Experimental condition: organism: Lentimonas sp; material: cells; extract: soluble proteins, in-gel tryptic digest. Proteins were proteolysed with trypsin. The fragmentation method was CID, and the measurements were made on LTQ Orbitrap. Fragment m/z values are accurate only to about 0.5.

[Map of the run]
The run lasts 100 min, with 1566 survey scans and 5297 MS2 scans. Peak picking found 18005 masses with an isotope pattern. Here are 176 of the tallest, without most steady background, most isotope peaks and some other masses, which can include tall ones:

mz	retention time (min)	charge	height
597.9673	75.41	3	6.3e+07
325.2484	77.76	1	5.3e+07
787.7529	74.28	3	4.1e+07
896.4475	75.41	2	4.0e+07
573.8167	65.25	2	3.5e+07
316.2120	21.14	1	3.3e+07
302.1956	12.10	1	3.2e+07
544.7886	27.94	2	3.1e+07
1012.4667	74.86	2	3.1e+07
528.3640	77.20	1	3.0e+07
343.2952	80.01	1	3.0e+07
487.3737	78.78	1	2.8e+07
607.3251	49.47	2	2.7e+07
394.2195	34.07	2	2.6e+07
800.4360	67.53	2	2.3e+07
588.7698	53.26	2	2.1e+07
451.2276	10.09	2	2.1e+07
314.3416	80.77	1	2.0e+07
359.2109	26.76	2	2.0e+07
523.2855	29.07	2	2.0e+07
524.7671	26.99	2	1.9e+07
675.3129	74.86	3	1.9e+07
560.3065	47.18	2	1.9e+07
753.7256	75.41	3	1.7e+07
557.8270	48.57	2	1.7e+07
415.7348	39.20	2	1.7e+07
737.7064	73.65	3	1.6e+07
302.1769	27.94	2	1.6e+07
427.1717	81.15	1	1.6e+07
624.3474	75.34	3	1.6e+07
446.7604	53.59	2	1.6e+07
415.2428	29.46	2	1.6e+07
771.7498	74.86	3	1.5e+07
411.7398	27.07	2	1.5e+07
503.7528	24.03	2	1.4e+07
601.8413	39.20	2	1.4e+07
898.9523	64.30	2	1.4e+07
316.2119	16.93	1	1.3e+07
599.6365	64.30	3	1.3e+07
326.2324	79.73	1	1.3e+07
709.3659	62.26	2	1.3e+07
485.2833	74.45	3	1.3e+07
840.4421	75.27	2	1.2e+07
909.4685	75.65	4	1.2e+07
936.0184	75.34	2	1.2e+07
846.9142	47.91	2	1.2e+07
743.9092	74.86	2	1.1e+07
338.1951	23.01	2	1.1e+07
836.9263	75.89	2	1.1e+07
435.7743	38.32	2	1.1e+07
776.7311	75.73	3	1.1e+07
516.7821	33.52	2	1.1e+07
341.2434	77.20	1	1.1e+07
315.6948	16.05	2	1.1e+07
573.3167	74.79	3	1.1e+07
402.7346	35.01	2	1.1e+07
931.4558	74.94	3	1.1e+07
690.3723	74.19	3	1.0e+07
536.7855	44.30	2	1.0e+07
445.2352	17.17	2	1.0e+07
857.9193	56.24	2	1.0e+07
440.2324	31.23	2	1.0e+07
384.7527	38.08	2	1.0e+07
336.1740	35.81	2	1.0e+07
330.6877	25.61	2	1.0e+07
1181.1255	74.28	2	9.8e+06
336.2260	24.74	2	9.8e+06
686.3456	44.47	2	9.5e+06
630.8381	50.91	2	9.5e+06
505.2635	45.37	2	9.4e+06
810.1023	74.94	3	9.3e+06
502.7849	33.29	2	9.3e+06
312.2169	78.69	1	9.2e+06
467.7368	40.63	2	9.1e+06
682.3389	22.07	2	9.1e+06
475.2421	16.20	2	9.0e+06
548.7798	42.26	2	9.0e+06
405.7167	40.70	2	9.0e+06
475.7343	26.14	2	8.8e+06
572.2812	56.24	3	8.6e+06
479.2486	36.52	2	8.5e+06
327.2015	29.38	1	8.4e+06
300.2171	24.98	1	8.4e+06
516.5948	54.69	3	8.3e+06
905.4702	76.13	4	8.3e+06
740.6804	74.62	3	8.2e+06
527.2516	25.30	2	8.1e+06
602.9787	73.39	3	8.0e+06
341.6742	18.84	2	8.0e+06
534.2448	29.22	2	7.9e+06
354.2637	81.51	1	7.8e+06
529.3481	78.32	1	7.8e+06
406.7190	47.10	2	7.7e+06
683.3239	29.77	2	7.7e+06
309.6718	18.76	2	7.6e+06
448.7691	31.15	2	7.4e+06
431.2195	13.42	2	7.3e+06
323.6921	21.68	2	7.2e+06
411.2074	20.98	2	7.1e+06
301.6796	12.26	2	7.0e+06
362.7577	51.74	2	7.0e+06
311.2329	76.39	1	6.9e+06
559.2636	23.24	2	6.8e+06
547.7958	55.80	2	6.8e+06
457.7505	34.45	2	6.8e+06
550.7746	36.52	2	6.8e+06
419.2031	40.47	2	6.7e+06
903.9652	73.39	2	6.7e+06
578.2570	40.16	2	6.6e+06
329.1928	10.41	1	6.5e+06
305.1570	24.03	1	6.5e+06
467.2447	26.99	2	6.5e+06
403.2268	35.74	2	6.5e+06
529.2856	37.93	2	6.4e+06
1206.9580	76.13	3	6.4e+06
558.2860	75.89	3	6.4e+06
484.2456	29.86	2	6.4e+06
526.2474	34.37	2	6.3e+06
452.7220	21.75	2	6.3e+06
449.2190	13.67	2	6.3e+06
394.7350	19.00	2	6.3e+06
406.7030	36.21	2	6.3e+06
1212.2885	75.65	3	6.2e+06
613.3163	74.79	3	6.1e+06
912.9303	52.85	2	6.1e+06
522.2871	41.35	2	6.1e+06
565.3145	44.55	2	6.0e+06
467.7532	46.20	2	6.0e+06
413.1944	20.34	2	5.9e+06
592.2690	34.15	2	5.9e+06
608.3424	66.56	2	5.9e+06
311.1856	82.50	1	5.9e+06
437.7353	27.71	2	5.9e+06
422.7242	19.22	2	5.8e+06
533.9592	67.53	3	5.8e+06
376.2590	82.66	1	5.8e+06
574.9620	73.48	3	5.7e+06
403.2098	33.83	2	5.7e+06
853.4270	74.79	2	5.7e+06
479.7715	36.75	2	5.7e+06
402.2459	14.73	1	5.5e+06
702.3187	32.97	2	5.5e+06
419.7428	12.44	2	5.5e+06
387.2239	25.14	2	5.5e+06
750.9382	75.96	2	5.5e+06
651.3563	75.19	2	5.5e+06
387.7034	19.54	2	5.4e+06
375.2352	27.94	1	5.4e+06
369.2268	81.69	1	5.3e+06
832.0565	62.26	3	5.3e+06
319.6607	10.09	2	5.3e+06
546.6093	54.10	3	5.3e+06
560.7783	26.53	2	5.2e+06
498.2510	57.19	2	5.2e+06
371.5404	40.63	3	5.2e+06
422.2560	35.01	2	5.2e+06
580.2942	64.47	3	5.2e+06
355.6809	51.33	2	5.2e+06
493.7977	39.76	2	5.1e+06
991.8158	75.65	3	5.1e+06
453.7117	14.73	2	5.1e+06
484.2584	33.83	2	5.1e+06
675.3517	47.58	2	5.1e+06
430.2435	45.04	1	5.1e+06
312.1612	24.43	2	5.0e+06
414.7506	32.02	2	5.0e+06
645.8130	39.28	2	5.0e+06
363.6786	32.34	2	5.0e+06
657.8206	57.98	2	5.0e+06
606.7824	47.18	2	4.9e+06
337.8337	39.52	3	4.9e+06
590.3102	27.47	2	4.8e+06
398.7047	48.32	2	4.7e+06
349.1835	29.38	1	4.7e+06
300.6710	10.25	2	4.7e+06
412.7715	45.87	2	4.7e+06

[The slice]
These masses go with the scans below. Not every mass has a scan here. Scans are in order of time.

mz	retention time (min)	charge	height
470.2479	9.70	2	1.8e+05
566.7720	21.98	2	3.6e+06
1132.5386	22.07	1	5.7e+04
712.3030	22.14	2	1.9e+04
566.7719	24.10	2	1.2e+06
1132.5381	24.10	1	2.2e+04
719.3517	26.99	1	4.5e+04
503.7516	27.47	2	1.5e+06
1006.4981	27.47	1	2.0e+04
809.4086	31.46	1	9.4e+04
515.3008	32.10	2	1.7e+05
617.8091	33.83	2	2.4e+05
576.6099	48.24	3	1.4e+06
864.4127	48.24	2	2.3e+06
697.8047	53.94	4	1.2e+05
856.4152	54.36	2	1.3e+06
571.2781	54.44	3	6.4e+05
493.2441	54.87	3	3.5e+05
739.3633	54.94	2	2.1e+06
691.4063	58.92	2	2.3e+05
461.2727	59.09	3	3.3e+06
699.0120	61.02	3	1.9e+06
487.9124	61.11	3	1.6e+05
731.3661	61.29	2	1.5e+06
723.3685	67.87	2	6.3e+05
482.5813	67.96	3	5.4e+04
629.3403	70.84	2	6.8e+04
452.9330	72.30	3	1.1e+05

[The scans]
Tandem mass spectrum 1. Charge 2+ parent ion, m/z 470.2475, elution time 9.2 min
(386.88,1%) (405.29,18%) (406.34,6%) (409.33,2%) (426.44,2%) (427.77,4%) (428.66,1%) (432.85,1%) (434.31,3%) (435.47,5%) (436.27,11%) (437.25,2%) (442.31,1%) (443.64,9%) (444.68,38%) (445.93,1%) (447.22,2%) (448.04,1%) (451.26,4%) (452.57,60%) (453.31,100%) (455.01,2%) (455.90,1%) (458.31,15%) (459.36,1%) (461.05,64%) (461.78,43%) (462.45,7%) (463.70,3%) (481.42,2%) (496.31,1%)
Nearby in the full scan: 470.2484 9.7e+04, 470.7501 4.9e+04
Labelled peaks: no ion series assigned
Potential peptides: not identified

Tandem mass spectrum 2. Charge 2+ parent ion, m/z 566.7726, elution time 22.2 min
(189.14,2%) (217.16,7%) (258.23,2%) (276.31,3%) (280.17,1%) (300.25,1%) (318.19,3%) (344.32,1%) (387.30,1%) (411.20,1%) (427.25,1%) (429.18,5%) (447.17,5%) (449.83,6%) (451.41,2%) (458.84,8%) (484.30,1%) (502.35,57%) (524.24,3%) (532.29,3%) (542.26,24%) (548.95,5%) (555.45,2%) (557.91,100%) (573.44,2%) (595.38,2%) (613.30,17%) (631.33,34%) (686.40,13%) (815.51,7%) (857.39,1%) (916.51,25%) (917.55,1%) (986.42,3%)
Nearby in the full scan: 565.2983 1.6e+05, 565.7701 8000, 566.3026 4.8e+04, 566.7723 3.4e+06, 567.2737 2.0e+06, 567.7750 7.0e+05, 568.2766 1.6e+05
Labelled peaks:
276.31,y2 +EK
502.35,y4 +PE
686.40,y6 +LA
815.51,y7 +E
916.51,y8 +T
458.84,y8(2+)
217.16,b2 +SE
318.19,b3 +T
447.17,b4 +E
631.33,b6 +LA
986.42,b9 +PEE
258.23,y2-H2O
555.45,y5-H2O
449.83,y8-H2O(2+)
429.18,b4-H2O
542.26,b5-H2O
613.30,b6-H2O
189.14,a2
532.29,a5
557.91,precursor-H2O(2+)
917.55,y8 iso1
Potential peptides: {"SETELAPEEK": "high"}

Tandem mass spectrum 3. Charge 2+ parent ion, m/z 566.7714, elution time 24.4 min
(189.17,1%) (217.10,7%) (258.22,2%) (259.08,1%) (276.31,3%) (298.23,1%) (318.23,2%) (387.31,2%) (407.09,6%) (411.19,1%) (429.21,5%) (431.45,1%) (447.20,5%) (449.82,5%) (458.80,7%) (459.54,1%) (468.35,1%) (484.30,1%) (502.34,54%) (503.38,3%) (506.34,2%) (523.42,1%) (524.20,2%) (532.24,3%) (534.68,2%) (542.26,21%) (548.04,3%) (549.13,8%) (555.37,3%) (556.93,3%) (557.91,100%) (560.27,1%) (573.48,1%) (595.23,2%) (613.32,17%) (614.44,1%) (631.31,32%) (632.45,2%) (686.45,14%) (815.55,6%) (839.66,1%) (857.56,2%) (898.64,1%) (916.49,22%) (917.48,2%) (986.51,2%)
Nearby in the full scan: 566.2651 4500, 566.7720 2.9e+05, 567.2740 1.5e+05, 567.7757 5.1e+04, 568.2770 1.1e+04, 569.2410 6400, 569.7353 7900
The same precursor as scan 2, but 2 min later. Shared peaks include that scan's b6, b9, y2, y4, y6, y7, y8 and y8(2+).
Labelled peaks:
276.31,y2 +EK
502.34,y4 +PE
686.45,y6 +LA
815.55,y7 +E
916.49,y8 +T
458.80,y8(2+)
217.10,b2 +SE
318.23,b3 +T
447.20,b4 +E
631.31,b6 +LA
986.51,b9 +PEE
555.37,y5-H2O
449.82,y8-H2O(2+)
429.21,b4-H2O
542.26,b5-H2O
613.32,b6-H2O
532.24,a5
557.91,precursor-H2O(2+)
503.38,y4 iso1
614.44,b6-H2O iso1
632.45,b6 iso1
917.48,y8 iso1
Potential peptides: {"SETELAPEEK": "high"}

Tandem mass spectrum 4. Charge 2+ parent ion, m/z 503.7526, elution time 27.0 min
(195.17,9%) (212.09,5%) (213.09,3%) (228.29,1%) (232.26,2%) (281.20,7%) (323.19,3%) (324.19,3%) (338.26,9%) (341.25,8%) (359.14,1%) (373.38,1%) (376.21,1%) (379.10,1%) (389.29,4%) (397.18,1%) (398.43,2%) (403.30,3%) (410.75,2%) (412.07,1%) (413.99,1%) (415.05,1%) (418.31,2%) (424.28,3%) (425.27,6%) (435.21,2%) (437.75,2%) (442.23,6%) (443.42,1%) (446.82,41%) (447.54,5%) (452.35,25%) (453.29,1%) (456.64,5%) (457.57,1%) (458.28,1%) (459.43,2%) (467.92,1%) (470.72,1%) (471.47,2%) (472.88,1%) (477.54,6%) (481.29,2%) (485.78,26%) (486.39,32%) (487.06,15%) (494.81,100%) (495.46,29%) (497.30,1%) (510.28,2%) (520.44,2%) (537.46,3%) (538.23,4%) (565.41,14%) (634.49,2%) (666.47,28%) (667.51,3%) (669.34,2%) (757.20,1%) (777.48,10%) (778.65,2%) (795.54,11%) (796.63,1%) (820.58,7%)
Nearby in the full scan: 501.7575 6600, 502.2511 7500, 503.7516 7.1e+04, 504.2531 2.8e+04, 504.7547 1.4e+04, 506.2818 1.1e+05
Labelled peaks:
338.26,y2 +YR
452.35,y3 +N
565.41,y4 +I
666.47,y5 +T
795.54,y6 +E
398.43,y6(2+)
446.82,y7(2+) +P
212.09,b2 +NP
341.25,b3 +E
442.23,b4 +T
669.34,b6 +IN
777.48,y6-H2O
195.17,b2-NH3
323.19,b3-H2O
324.19,b3-NH3
424.28,b4-H2O
425.27,b4-NH3
537.46,b5-H2O
494.81,precursor-H2O(2+)
443.42,b4 iso1
453.29,y3 iso1
667.51,y5 iso1
778.65,y6-H2O iso1
796.63,y6 iso1
Potential peptides: {"NPETINYR": "high"}

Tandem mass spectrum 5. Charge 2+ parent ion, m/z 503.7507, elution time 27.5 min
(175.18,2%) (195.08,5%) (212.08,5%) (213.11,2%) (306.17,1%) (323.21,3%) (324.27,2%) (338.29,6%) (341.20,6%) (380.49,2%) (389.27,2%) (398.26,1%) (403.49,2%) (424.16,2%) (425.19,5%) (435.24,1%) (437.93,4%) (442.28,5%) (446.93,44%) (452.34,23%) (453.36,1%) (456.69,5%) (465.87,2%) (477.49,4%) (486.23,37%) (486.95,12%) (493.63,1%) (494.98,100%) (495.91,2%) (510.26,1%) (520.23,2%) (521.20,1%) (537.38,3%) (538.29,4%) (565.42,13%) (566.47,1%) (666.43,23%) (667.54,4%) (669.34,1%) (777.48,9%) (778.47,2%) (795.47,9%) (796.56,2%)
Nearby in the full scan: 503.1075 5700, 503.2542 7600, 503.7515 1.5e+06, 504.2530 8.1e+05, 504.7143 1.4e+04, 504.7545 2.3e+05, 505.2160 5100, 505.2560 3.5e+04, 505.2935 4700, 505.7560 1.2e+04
Same precursor as scan 4 and at about the same time. Recurring here: scan 4's b3, b4, y2, y3, y4, y5, y6 and y7(2+).
Labelled peaks:
175.18,y1 +R
338.29,y2 +Y
452.34,y3 +N
565.42,y4 +I
666.43,y5 +T
795.47,y6 +E
446.93,y7(2+) +P
212.08,b2 +NP
341.20,b3 +E
442.28,b4 +T
777.48,y6-H2O
389.27,y6-H2O(2+)
195.08,b2-NH3
323.21,b3-H2O
424.16,b4-H2O
425.19,b4-NH3
537.38,b5-H2O
538.29,b5-NH3
494.98,precursor-H2O(2+)
453.36,y3 iso1
566.47,y4 iso1
667.54,y5 iso1
796.56,y6 iso1
Potential peptides: {"NPETINYR": "high"}

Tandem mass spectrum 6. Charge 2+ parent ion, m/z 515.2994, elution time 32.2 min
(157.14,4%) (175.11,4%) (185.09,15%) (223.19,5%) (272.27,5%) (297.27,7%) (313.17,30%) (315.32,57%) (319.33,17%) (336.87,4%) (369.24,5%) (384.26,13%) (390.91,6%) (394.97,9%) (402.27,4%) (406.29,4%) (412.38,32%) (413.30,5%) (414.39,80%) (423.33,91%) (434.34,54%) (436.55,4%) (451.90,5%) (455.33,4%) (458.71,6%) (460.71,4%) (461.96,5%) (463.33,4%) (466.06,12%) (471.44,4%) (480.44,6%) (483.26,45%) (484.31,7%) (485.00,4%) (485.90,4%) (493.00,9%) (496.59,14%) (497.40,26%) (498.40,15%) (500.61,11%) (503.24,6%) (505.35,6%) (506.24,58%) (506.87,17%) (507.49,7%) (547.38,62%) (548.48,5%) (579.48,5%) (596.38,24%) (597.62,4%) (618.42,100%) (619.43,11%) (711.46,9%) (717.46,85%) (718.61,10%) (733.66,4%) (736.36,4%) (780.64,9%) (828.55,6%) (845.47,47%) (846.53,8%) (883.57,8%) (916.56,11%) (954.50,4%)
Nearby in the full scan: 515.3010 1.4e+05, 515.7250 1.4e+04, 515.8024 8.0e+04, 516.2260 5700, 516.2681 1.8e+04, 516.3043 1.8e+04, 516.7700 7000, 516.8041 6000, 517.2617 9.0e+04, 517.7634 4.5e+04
Labelled peaks:
319.33,y3 +TAK
434.34,y4 +D
547.38,y5 +I
618.42,y6 +A
717.46,y7 +V
845.47,y8 +Q
423.33,y8(2+)
916.56,y9 +A
185.09,b2 +IA
313.17,b3 +Q
412.38,b4 +V
483.26,b5 +A
596.38,b6 +I
711.46,b7 +D
883.57,b9 +TA
828.55,y8-NH3
579.48,b6-NH3
157.14,a2
384.26,a4
455.33,a5
506.24,precursor-H2O(2+)
413.30,b4 iso1
484.31,b5 iso1
548.48,y5 iso1
619.43,y6 iso1
718.61,y7 iso1
846.53,y8 iso1
Potential peptides: {"IAQVAIDTAK": "high"}

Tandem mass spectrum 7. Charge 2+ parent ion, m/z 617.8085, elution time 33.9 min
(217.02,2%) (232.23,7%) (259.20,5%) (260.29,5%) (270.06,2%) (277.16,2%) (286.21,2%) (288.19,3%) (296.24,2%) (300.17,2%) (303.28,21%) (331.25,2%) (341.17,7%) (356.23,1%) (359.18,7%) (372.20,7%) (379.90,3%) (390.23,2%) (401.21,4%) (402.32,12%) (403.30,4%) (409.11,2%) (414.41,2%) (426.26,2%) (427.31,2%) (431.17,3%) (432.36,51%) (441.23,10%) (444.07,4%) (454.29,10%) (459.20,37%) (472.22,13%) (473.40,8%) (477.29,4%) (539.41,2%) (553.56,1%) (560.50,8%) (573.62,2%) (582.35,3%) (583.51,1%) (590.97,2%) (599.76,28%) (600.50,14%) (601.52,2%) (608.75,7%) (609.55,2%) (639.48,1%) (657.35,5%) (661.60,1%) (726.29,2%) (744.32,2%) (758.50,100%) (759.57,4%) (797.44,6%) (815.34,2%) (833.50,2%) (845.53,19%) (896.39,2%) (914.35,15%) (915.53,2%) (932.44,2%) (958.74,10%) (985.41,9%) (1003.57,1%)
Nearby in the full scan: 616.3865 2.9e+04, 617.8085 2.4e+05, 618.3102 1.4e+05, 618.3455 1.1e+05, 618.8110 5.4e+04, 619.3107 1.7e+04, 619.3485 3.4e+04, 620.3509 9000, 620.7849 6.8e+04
Labelled peaks:
232.23,y2 +GR
303.28,y3 +A
402.32,y4 +V
473.40,y5 +A
560.50,y6 +S
331.25,y7(2+) +T
758.50,y8 +P
379.90,y8(2+)
845.53,y9 +S
958.74,y10 +L
277.16,b2 +EM(+15.99)
477.29,b4 +LS
833.50,b8
1003.57,b10 +VA
259.20,b2-H2O
372.20,b3-H2O
459.20,b4-H2O
657.35,b6-H2O
744.32,b7-H2O
985.41,b10-H2O
403.30,y4 iso1
759.57,y8 iso1
Potential peptides: {"EM(+15.99)LSPTSAVAGR": "high"}

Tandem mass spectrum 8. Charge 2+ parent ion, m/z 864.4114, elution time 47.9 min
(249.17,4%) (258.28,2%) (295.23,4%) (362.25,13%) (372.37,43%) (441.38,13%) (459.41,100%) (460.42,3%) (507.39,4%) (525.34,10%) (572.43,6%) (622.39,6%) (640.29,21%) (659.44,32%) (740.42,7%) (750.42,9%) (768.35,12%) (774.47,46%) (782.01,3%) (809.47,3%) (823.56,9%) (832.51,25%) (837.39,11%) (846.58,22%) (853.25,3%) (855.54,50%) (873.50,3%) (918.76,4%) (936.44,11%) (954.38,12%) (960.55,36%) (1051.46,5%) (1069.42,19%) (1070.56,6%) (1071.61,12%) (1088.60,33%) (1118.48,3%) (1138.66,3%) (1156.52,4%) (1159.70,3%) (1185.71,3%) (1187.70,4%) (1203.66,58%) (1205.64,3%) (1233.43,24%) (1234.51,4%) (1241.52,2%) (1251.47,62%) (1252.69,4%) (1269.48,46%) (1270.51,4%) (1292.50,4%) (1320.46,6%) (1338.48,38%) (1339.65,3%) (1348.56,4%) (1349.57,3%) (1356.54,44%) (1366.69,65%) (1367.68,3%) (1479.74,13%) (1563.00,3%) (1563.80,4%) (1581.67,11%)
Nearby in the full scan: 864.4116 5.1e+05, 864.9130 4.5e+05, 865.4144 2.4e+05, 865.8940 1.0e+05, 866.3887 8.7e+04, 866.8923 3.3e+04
Labelled peaks:
372.37,y3 +PQK
459.41,y4 +S
572.43,y5 +I
659.44,y6 +S
774.47,y7 +D
873.50,y8 +V
960.55,y9 +S
1088.60,y10 +Q
1203.66,y11 +D
1366.69,y12 +Y
1479.74,y13 +L
249.17,b2 +M(+15.99)T
362.25,b3 +L
525.34,b4 +Y
640.29,b5 +D
768.35,b6 +Q
954.38,b8 +SV
1069.42,b9 +D
1156.52,b10 +S
1269.48,b11 +I
1356.54,b12 +S
1581.67,b14 +PQ
258.28,y2-NH3
441.38,y4-H2O
1071.61,y10-NH3
1185.71,y11-H2O
782.01,y14-H2O(2+)
507.39,b4-H2O
622.39,b5-H2O
750.42,b6-H2O
837.39,b7-H2O
936.44,b8-H2O
1051.46,b9-H2O
1138.66,b10-H2O
1241.52,a11
855.54,precursor-H2O(2+)
460.42,y4 iso1
1270.51,b11 iso1
1367.68,y12 iso1
Potential peptides: {"M(+15.99)TLYDQSVDSISPQK": "high"}

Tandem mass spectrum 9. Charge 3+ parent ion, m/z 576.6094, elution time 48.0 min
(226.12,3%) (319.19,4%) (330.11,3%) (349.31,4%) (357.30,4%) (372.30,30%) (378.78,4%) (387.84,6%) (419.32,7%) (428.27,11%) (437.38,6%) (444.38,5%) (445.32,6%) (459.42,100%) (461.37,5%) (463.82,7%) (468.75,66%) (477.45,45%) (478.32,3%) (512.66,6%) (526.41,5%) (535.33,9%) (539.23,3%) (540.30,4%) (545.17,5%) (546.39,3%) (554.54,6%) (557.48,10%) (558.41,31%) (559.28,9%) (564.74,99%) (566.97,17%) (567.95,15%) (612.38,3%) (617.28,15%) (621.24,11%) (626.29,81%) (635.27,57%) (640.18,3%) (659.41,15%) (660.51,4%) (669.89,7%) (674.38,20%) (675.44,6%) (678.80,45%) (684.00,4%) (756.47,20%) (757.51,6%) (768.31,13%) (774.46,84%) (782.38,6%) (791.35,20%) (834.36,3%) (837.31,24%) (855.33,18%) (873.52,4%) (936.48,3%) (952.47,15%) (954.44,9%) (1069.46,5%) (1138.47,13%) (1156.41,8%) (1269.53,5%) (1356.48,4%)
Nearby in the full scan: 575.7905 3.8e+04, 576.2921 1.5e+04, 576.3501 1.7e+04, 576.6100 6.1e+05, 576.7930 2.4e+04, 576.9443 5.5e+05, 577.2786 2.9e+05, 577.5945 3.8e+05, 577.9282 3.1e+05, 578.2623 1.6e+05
The same neutral mass as scan 8, in a different charge state and at about the same time. Recurring here: scan 8's b9, b10, b11, y3, y4, y6, y7 and y8.
Labelled peaks:
372.30,y3 +PQK
459.42,y4 +S
659.41,y6 +SI
774.46,y7 +D
387.84,y7(2+)
873.52,y8 +V
437.38,y8(2+)
684.00,y12(2+)
640.18,b5
768.31,b6 +Q
855.33,b7 +S
954.44,b8 +V
477.45,b8(2+)
1069.46,b9 +D
535.33,b9(2+)
1156.41,b10 +S
1269.53,b11 +I
635.27,b11(2+)
678.80,b12(2+) +S
756.47,y7-H2O
378.78,y7-H2O(2+)
837.31,b7-H2O
419.32,b7-H2O(2+)
936.48,b8-H2O
468.75,b8-H2O(2+)
526.41,b9-H2O(2+)
1138.47,b10-H2O
626.29,b11-H2O(2+)
669.89,b12-H2O(2+)
428.27,b7(2+) or y8-H2O(2+)
791.35,b14(2+) or y14(2+)
660.51,y6 iso1
757.51,y7-H2O iso1
Potential peptides: {"M(+15.99)TLYDQSVDSISPQK": "high"}

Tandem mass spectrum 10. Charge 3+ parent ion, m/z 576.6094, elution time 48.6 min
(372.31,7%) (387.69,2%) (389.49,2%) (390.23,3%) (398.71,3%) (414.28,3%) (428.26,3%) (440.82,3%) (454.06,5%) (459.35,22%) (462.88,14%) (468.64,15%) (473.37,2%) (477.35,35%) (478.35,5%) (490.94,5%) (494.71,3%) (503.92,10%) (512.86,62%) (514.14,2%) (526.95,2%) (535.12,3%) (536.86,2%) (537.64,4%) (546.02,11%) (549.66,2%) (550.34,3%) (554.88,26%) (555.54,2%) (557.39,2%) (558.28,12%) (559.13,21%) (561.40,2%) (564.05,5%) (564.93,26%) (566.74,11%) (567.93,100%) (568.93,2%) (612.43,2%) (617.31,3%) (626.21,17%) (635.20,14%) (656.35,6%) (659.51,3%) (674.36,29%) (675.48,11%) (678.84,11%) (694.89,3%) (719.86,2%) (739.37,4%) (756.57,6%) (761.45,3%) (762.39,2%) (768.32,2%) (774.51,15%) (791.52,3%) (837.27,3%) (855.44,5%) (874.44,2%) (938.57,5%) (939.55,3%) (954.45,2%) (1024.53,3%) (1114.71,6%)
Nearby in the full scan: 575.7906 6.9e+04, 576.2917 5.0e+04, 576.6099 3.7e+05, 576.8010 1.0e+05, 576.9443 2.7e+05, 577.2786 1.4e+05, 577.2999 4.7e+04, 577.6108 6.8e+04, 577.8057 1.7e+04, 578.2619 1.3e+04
The same precursor as scan 9. The peaks in common include that scan's b8(2+), b11(2+), b12(2+), y3, y4, y6, y7 and y7(2+).
Labelled peaks:
372.31,y3 +PQK
459.35,y4 +S
659.51,y6 +SI
774.51,y7 +D
387.69,y7(2+)
768.32,b6
855.44,b7 +S
954.45,b8 +V
477.35,b8(2+)
635.20,b11(2+) +DSI
678.84,b12(2+) +S
Potential peptides: {"M(+15.99)TLYDQSVDSISPQK": "fairly high"}

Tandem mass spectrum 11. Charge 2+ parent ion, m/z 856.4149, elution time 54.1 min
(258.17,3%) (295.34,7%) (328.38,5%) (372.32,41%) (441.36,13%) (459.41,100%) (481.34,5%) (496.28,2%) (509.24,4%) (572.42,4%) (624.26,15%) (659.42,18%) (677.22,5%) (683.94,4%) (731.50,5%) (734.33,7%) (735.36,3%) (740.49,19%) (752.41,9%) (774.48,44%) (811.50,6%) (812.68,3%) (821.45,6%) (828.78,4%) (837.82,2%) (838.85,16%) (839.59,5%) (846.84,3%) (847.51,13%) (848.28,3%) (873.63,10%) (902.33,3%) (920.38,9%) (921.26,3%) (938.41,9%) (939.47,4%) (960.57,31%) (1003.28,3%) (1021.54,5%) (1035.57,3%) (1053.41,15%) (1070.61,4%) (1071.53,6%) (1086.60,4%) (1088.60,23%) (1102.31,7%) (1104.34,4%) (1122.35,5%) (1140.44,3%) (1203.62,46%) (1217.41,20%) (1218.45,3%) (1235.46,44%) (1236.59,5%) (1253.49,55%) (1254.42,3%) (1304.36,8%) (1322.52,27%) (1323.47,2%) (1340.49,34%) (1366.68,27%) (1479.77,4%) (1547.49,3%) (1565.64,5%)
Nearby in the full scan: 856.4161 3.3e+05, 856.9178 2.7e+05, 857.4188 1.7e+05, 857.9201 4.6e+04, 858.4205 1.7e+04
Against scan 9, the neutral mass is about 15.99 Da lighter. Shared peaks include scan 9's y3, y4, y6, y7, y8 and y12(2+). Moved by the same mass: that scan's b5 to 624.26, b6 to 752.41, b8 to 938.41, b9 to 1053.41, b10 to 1140.44.
Labelled peaks:
372.32,y3 +PQK
459.41,y4 +S
572.42,y5 +I
659.42,y6 +S
774.48,y7 +D
873.63,y8 +V
960.57,y9 +S
1088.60,y10 +Q
1203.62,y11 +D
1366.68,y12 +Y
683.94,y12(2+)
1479.77,y13 +L
740.49,y13(2+)
509.24,b4
624.26,b5 +D
752.41,b6 +Q
938.41,b8 +SV
1053.41,b9 +D
1140.44,b10 +S
1253.49,b11 +I
1340.49,b12 +S
1565.64,b14 +PQ
258.17,y2-NH3
441.36,y4-H2O
1070.61,y10-H2O
1071.53,y10-NH3
734.33,b6-H2O
821.45,b7-H2O
920.38,b8-H2O
1035.57,b9-H2O
1322.52,b12-H2O
847.51,precursor-H2O(2+)
921.26,b8-H2O iso1
939.47,b8 iso1
1254.42,b11 iso1
1323.47,b12-H2O iso1
Potential peptides: {"MTLYDQSVDSISPQK": "high"}

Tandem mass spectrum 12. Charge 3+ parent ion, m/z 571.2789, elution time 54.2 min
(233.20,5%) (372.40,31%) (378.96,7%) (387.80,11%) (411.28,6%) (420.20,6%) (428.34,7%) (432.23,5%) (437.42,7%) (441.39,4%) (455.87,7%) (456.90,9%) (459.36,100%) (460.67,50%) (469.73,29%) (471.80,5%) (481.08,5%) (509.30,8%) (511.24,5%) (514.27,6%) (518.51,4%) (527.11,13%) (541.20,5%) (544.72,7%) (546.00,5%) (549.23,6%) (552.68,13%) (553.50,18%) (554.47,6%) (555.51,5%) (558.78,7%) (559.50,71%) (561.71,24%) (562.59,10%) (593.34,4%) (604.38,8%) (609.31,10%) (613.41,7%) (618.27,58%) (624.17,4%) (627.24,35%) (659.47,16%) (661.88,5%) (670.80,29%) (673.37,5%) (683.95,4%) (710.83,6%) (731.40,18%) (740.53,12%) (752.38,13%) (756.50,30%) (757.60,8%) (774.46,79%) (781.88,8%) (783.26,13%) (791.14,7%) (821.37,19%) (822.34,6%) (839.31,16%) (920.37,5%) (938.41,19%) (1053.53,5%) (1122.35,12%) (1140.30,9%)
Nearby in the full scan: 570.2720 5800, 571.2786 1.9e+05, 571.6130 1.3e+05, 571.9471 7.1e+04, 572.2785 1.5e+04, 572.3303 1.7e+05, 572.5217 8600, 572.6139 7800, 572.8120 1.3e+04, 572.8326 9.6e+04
Same neutral mass as scan 11, in a different charge state and at about the same time. The peaks in common include scan 11's b8, b9, y3, y4, y6, y7, y12(2+) and y13(2+).
Labelled peaks:
372.40,y3 +PQK
459.36,y4 +S
659.47,y6 +SI
774.46,y7 +D
387.80,y7(2+)
437.42,y8(2+) +V
683.95,y12(2+)
740.53,y13(2+) +L
791.14,y14(2+) +T
233.20,b2 +MT
509.30,b4 +LY
752.38,b6 +DQ
839.31,b7 +S
420.20,b7(2+)
938.41,b8 +V
469.73,b8(2+)
1053.53,b9 +D
527.11,b9(2+)
627.24,b11(2+) +SI
670.80,b12(2+) +S
783.26,b14(2+) +PQ
441.39,y4-H2O
471.80,y9-H2O(2+)
593.34,y11-H2O(2+)
731.40,y13-H2O(2+)
821.37,b7-H2O
411.28,b7-H2O(2+)
460.67,b8-H2O(2+)
561.71,b10-H2O(2+)
618.27,b11-H2O(2+)
661.88,b12-H2O(2+)
Potential peptides: {"MTLYDQSVDSISPQK": "high"}

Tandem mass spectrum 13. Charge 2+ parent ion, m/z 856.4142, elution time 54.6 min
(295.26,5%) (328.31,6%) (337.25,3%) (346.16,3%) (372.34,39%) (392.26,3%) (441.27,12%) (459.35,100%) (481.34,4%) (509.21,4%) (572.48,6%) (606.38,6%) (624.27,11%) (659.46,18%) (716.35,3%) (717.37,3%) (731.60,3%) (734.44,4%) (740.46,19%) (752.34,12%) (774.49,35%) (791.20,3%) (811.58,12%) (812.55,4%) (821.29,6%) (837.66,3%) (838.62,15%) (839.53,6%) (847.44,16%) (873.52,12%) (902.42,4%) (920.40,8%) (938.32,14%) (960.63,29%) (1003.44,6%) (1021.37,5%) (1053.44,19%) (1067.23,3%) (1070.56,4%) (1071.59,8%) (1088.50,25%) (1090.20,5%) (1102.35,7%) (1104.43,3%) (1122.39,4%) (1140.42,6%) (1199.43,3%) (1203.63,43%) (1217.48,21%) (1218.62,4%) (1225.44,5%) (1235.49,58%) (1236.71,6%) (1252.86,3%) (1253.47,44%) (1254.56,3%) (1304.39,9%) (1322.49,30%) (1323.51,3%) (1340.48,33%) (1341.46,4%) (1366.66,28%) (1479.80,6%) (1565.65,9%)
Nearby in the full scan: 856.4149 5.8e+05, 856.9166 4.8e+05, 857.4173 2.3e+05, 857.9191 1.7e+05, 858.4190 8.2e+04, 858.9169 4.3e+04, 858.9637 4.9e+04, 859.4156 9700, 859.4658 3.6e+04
Same neutral mass as scan 12, in a different charge state and at about the same time. Recurring here: scan 12's b8, b9, y3, y4, y6, y7, y13(2+) and y14(2+).
Labelled peaks:
372.34,y3 +PQK
459.35,y4 +S
572.48,y5 +I
659.46,y6 +S
774.49,y7 +D
873.52,y8 +V
960.63,y9 +S
1088.50,y10 +Q
1203.63,y11 +D
1366.66,y12 +Y
1479.80,y13 +L
740.46,y13(2+)
791.20,y14(2+) +T
346.16,b3 +MTL
509.21,b4 +Y
624.27,b5 +D
752.34,b6 +Q
938.32,b8 +SV
1053.44,b9 +D
1140.42,b10 +S
1253.47,b11 +I
1340.48,b12 +S
1565.65,b14 +PQ
441.27,y4-H2O
1070.56,y10-H2O
1071.59,y10-NH3
328.31,b3-H2O
606.38,b5-H2O
734.44,b6-H2O
821.29,b7-H2O
920.40,b8-H2O
1122.39,b10-H2O
1235.49,b11-H2O
1322.49,b12-H2O
481.34,a4
847.44,precursor-H2O(2+)
1254.56,b11 iso1
1341.46,b12 iso1
Potential peptides: {"MTLYDQSVDSISPQK": "high"}

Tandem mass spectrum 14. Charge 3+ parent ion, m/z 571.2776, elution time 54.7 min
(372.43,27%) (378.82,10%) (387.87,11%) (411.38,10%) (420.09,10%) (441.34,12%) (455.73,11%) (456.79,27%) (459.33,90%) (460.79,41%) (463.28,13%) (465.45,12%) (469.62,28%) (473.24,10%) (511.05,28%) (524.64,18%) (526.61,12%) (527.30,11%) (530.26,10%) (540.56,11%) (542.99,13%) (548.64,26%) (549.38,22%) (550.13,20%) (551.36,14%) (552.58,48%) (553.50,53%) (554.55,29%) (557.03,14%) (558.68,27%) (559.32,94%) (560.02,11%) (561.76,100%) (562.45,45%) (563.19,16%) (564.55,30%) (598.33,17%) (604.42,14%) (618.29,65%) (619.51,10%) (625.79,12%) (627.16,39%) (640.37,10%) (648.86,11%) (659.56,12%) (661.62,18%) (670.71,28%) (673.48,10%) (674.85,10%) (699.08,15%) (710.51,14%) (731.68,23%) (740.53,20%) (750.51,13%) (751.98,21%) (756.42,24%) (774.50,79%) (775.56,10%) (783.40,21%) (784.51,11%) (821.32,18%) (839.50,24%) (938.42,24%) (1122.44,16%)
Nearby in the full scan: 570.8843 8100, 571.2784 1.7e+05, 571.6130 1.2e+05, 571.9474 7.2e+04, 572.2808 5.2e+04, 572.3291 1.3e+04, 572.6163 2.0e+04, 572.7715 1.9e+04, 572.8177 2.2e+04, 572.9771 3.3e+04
Same neutral mass as scan 13, in a different charge state and at about the same time. Recurring here: that scan's b8, y3, y4, y6, y7 and y13(2+).
Labelled peaks:
372.43,y3 +PQK
459.33,y4 +S
659.56,y6 +SI
774.50,y7 +D
387.87,y7(2+)
740.53,y13(2+)
839.50,b7
938.42,b8 +V
527.30,b9(2+) +D
627.16,b11(2+) +SI
783.40,b14(2+) +SPQ
441.34,y4-H2O
460.79,b8-H2O(2+)
561.76,b10-H2O(2+)
618.29,b11-H2O(2+)
775.56,y7 iso1
Potential peptides: {"MTLYDQSVDSISPQK": "high"}

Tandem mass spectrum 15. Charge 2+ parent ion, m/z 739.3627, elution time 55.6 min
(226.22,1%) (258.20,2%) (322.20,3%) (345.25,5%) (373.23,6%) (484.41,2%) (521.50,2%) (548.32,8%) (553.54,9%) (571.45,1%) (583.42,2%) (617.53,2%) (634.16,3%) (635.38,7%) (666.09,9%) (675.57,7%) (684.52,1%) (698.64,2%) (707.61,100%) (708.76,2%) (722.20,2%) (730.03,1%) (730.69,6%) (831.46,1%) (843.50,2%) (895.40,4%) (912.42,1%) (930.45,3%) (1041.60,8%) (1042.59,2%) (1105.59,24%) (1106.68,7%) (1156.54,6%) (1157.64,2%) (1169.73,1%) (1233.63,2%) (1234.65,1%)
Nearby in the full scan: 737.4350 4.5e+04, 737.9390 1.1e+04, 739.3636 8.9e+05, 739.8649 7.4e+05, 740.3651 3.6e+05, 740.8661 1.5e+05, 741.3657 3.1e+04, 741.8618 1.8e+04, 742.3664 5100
Labelled peaks:
322.20,y2 +M(+15.99)R
548.32,y4 +PE
635.38,y5 +S
895.40,y7 +M(+15.99)L
1105.59,y9 +PI
553.54,y9(2+)
1233.63,y11 +GA
666.09,y12(2+) +P
373.23,b4
583.42,b6 +PI
843.50,b8 +M(+15.99)L
930.45,b9 +S
1156.54,b11 +PE
345.25,a4
1106.68,y9 iso1
1157.64,b11 iso1
1234.65,y11 iso1
Potential peptides: {"FPGAPIM(+15.99)LSPEM(+15.99)R": "high"}

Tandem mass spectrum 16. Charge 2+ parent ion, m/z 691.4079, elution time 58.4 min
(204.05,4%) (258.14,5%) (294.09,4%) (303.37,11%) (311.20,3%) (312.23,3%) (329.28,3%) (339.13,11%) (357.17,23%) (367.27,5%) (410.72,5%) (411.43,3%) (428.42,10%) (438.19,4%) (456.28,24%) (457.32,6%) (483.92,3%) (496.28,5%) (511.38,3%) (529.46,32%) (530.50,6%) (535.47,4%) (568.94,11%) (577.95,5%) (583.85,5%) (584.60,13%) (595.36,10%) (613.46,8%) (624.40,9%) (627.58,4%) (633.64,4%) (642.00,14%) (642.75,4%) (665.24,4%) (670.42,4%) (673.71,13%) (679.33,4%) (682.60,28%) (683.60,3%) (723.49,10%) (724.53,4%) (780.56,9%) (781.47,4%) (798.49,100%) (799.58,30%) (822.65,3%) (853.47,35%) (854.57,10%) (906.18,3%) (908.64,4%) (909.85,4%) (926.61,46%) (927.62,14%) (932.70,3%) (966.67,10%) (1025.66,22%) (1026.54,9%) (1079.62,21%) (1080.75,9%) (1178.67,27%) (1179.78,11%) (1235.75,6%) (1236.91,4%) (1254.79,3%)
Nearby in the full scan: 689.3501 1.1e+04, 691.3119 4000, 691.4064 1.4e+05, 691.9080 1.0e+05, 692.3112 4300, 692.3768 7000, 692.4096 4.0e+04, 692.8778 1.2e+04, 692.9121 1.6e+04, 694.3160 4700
Labelled peaks:
204.05,y2 +GK
303.37,y3 +V
529.46,y5 +IL
798.49,y8 +PGD
926.61,y9 +K
1025.66,y10 +V
577.95,y11(2+) +E
613.46,y12(2+) +A
642.00,y13(2+) +G
357.17,b4
456.28,b5 +V
853.47,b9
966.67,b10 +I
1079.62,b11 +L
1178.67,b12 +V
1235.75,b13 +G
511.38,y5-H2O
780.56,y8-H2O
908.64,y9-H2O
568.94,y11-H2O(2+)
339.13,b4-H2O
438.19,b5-H2O
329.28,a4
682.60,precursor-H2O(2+)
457.32,b5 iso1
530.50,y5 iso1
799.58,y8 iso1
854.57,b9 iso1
927.62,y9 iso1
1026.54,y10 iso1
1080.75,b11 iso1
1179.78,b12 iso1
1236.91,b13 iso1
Potential peptides: {"VGAEVKPGDILVGK": "high"}

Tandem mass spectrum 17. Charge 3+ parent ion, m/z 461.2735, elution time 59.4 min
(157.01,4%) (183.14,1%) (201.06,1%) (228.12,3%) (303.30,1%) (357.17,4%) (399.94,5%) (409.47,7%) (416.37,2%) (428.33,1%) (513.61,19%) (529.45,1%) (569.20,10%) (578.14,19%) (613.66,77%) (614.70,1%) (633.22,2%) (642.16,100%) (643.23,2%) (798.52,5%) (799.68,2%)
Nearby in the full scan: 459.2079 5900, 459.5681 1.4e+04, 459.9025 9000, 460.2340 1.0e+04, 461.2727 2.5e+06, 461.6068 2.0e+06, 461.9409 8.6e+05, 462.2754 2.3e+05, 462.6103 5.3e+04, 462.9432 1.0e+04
The same neutral mass as scan 16, in a different charge state. Recurring here: scan 16's b4, y5, y8, y11(2+), y12(2+) and y13(2+).
Labelled peaks:
416.37,y4
529.45,y5 +I
798.52,y8 +PGD
399.94,y8(2+)
513.61,y10(2+) +VK
578.14,y11(2+) +E
613.66,y12(2+) +A
409.47,y12(3+)
642.16,y13(2+) +G
157.01,b2 +VG
228.12,b3 +A
357.17,b4 +E
569.20,y11-H2O(2+) or y11-NH3(2+)
799.68,y8 iso1
Potential peptides: {"VGAEVKPGDILVGK": "high"}

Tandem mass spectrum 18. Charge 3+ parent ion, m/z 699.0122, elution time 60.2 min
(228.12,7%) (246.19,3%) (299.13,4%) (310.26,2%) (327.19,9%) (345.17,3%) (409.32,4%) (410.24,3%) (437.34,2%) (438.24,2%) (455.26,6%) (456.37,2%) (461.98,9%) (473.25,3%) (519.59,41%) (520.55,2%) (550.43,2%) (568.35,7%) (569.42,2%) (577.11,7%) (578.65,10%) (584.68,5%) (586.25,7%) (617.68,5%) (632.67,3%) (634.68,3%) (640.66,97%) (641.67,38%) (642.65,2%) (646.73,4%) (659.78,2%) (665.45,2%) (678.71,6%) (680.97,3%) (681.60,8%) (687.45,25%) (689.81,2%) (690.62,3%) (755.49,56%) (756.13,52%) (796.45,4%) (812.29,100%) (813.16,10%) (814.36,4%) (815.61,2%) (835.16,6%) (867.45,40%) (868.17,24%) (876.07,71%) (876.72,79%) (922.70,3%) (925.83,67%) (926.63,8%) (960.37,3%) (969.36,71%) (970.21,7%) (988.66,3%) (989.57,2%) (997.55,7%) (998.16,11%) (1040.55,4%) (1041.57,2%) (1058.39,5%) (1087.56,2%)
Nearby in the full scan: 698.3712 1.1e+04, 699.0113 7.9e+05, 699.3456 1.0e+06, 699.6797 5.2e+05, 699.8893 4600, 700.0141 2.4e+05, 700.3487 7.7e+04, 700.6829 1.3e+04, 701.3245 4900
Labelled peaks: no ion series assigned
Potential peptides: unidentified

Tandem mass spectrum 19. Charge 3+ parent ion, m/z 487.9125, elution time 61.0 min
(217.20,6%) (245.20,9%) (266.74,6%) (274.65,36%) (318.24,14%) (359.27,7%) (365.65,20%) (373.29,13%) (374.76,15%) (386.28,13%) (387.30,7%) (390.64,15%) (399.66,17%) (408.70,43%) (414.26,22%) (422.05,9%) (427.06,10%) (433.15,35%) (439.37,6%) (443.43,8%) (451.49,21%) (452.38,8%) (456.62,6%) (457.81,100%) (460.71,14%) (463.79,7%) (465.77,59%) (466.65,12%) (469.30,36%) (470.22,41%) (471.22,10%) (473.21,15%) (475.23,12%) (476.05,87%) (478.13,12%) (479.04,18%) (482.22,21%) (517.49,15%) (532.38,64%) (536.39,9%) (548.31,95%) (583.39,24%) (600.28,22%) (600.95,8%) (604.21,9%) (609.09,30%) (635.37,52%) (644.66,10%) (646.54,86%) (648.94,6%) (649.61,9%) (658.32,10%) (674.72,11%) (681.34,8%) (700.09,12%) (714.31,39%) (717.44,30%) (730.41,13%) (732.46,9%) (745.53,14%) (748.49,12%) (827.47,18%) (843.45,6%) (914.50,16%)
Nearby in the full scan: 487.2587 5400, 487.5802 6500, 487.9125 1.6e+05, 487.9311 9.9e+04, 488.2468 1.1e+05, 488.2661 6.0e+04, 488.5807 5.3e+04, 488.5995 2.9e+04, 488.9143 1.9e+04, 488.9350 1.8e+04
Compared with scan 15, this peptide measures about 16.00 Da lighter. The peaks in common include scan 15's b4, b6, y4 and y5. Moved by the same mass, divided by the ion's charge: scan 15's b8 to 827.47, b9 to 914.50, y12(2+) to 658.32.
Labelled peaks:
548.31,y4
274.65,y4(2+)
635.37,y5 +S
318.24,y5(2+)
748.49,y6 +L
374.76,y6(2+)
658.32,y12(2+)
245.20,b2 +FP
373.29,b4 +GA
470.22,b5 +P
583.39,b6 +I
714.31,b7 +M
827.47,b8 +L
414.26,b8(2+)
914.50,b9 +S
457.81,b9(2+)
644.66,b12(2+) +PEM(+15.99)
730.41,y6-H2O
648.94,y12-H2O(2+)
217.20,a2
482.22,precursor-H2O(3+)
471.22,b5 iso1
Potential peptides: {"FPGAPIMLSPEM(+15.99)R": "high"}

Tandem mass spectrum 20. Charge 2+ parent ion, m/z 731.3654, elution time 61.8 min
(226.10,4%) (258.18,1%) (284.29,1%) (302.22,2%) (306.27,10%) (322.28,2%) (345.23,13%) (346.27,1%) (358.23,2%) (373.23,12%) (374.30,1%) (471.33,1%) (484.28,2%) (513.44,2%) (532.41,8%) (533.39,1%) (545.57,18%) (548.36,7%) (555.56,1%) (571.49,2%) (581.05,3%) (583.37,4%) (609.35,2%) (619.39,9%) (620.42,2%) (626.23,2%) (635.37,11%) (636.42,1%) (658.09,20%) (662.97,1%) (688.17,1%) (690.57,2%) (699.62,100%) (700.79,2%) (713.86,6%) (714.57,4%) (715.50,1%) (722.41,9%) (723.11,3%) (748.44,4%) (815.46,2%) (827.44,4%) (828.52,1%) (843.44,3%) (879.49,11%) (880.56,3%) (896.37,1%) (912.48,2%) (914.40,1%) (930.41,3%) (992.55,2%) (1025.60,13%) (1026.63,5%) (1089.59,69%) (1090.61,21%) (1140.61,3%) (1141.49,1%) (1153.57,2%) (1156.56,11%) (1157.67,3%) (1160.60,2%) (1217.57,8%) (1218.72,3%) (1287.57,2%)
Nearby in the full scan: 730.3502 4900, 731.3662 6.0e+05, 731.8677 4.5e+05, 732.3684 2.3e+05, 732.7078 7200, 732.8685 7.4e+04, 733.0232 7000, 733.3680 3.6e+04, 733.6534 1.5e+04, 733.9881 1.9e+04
Same neutral mass as scan 19, at another charge. The peaks in common include scan 19's b4, b6, b7, b8, y4, y5, y6 and y12(2+).
Labelled peaks:
322.28,y2 +M(+15.99)R
548.36,y4 +PE
635.37,y5 +S
748.44,y6 +L
879.49,y7 +M
992.55,y8 +I
1089.59,y9 +P
545.57,y9(2+)
1160.60,y10 +A
581.05,y10(2+)
1217.57,y11 +G
658.09,y12(2+) +P
302.22,b3 +FPG
373.23,b4 +A
583.37,b6 +PI
714.57,b7 +M
827.44,b8 +L
1140.61,b11 +SPE
345.23,a4
722.41,precursor-H2O(2+)
374.30,b4 iso1
636.42,y5 iso1
715.50,b7 iso1
828.52,b8 iso1
880.56,y7 iso1
1090.61,y9 iso1
1141.49,b11 iso1
1218.72,y11 iso1
Potential peptides: {"FPGAPIMLSPEM(+15.99)R": "low", "FPGAPIM(+15.99)LSPEMR": "low"}

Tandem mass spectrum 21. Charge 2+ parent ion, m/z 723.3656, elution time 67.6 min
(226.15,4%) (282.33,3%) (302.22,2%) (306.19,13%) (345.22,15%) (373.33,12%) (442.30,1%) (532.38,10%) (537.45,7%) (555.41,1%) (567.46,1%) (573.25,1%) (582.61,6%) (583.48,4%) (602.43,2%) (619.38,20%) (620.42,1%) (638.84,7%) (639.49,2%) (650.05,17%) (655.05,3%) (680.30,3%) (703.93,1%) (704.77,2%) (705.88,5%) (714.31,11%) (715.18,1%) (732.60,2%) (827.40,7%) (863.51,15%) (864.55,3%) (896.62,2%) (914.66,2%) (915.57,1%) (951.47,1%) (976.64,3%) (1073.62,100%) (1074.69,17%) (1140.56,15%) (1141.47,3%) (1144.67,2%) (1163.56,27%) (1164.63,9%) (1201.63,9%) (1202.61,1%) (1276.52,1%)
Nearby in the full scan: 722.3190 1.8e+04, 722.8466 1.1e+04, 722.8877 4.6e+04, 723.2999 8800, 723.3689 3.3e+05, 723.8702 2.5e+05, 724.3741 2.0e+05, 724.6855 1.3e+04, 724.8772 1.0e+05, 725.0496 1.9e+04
Against scan 19, this peptide measures about 16.00 Da lighter. Recurring here: that scan's b4, b8 and b9. Moved by the same mass, divided by the ion's charge: that scan's y4 to 532.38, y5 to 619.38, y12(2+) to 650.05.
Labelled peaks:
306.19,y2 +MR
532.38,y4 +PE
619.38,y5 +S
863.51,y7 +ML
976.64,y8 +I
1073.62,y9 +P
537.45,y9(2+)
1201.63,y11 +GA
650.05,y12(2+) +P
302.22,b3 +FPG
373.33,b4 +A
827.40,b8
914.66,b9 +S
1140.56,b11 +PE
602.43,y5-NH3
345.22,a4
620.42,y5 iso1
864.55,y7 iso1
915.57,b9 iso1
1074.69,y9 iso1
1141.47,b11 iso1
1202.61,y11 iso1
Potential peptides: {"FPGAPIMLSPEMR": "high"}

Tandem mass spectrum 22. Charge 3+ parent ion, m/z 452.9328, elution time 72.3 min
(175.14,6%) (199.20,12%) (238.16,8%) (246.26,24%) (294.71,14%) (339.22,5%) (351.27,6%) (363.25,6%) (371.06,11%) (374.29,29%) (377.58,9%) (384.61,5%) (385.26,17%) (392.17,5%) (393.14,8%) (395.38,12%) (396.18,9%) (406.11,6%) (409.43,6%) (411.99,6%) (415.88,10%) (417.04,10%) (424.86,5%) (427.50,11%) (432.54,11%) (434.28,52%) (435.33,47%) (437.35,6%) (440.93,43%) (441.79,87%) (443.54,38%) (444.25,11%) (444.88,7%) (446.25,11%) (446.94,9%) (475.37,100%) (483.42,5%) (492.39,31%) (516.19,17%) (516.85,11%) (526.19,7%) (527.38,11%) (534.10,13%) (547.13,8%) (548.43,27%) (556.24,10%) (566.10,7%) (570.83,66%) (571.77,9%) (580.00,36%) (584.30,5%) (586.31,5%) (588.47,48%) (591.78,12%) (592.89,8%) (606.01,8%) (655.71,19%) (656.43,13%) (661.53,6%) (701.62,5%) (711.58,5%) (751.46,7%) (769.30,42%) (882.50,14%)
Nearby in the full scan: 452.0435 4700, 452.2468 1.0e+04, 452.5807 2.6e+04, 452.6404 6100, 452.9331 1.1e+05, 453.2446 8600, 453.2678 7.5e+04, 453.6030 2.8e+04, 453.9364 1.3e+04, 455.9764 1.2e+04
Labelled peaks:
175.14,y1 +R
246.26,y2 +A
374.29,y3 +Q
475.37,y4 +T
588.47,y5 +I
701.62,y6 +L
351.27,y6(2+)
415.88,y7(2+) +E
527.38,b5
656.43,b6 +E
385.26,b7(2+) +L
882.50,b8 +I
441.79,b8(2+)
492.39,b9(2+) +T
591.78,b11(2+) +QA
751.46,b7-H2O
483.42,b9-H2O(2+)
Potential peptides: {"VAN(+0.98)LQELITQAR": "medium", "VANLQ(+0.98)ELITQAR": "very low"}

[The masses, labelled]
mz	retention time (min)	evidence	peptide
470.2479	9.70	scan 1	unknown
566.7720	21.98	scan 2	SETELAPEEK
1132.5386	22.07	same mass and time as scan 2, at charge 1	SETELAPEEK
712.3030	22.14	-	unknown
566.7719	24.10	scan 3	SETELAPEEK
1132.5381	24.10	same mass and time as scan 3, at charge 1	SETELAPEEK
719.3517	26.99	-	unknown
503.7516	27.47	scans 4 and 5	NPETINYR
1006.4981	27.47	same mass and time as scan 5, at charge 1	NPETINYR
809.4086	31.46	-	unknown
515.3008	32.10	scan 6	IAQVAIDTAK
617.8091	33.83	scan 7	EM(+15.99)LSPTSAVAGR
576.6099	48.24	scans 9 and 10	M(+15.99)TLYDQSVDSISPQK
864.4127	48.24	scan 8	M(+15.99)TLYDQSVDSISPQK
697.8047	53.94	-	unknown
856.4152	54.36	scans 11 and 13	MTLYDQSVDSISPQK
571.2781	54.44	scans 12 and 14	MTLYDQSVDSISPQK
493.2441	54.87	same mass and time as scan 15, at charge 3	FPGAPIM(+15.99)LSPEM(+15.99)R
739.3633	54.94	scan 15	FPGAPIM(+15.99)LSPEM(+15.99)R
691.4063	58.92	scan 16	VGAEVKPGDILVGK
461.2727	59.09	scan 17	VGAEVKPGDILVGK
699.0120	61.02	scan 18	unknown
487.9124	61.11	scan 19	FPGAPIMLSPEM(+15.99)R
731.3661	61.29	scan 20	FPGAPIMLSPEM(+15.99)R (site uncertain)
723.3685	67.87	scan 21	FPGAPIMLSPEMR
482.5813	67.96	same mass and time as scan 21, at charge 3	FPGAPIMLSPEMR
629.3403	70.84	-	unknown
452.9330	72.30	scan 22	VAN(+0.98)LQELITQAR (uncertain)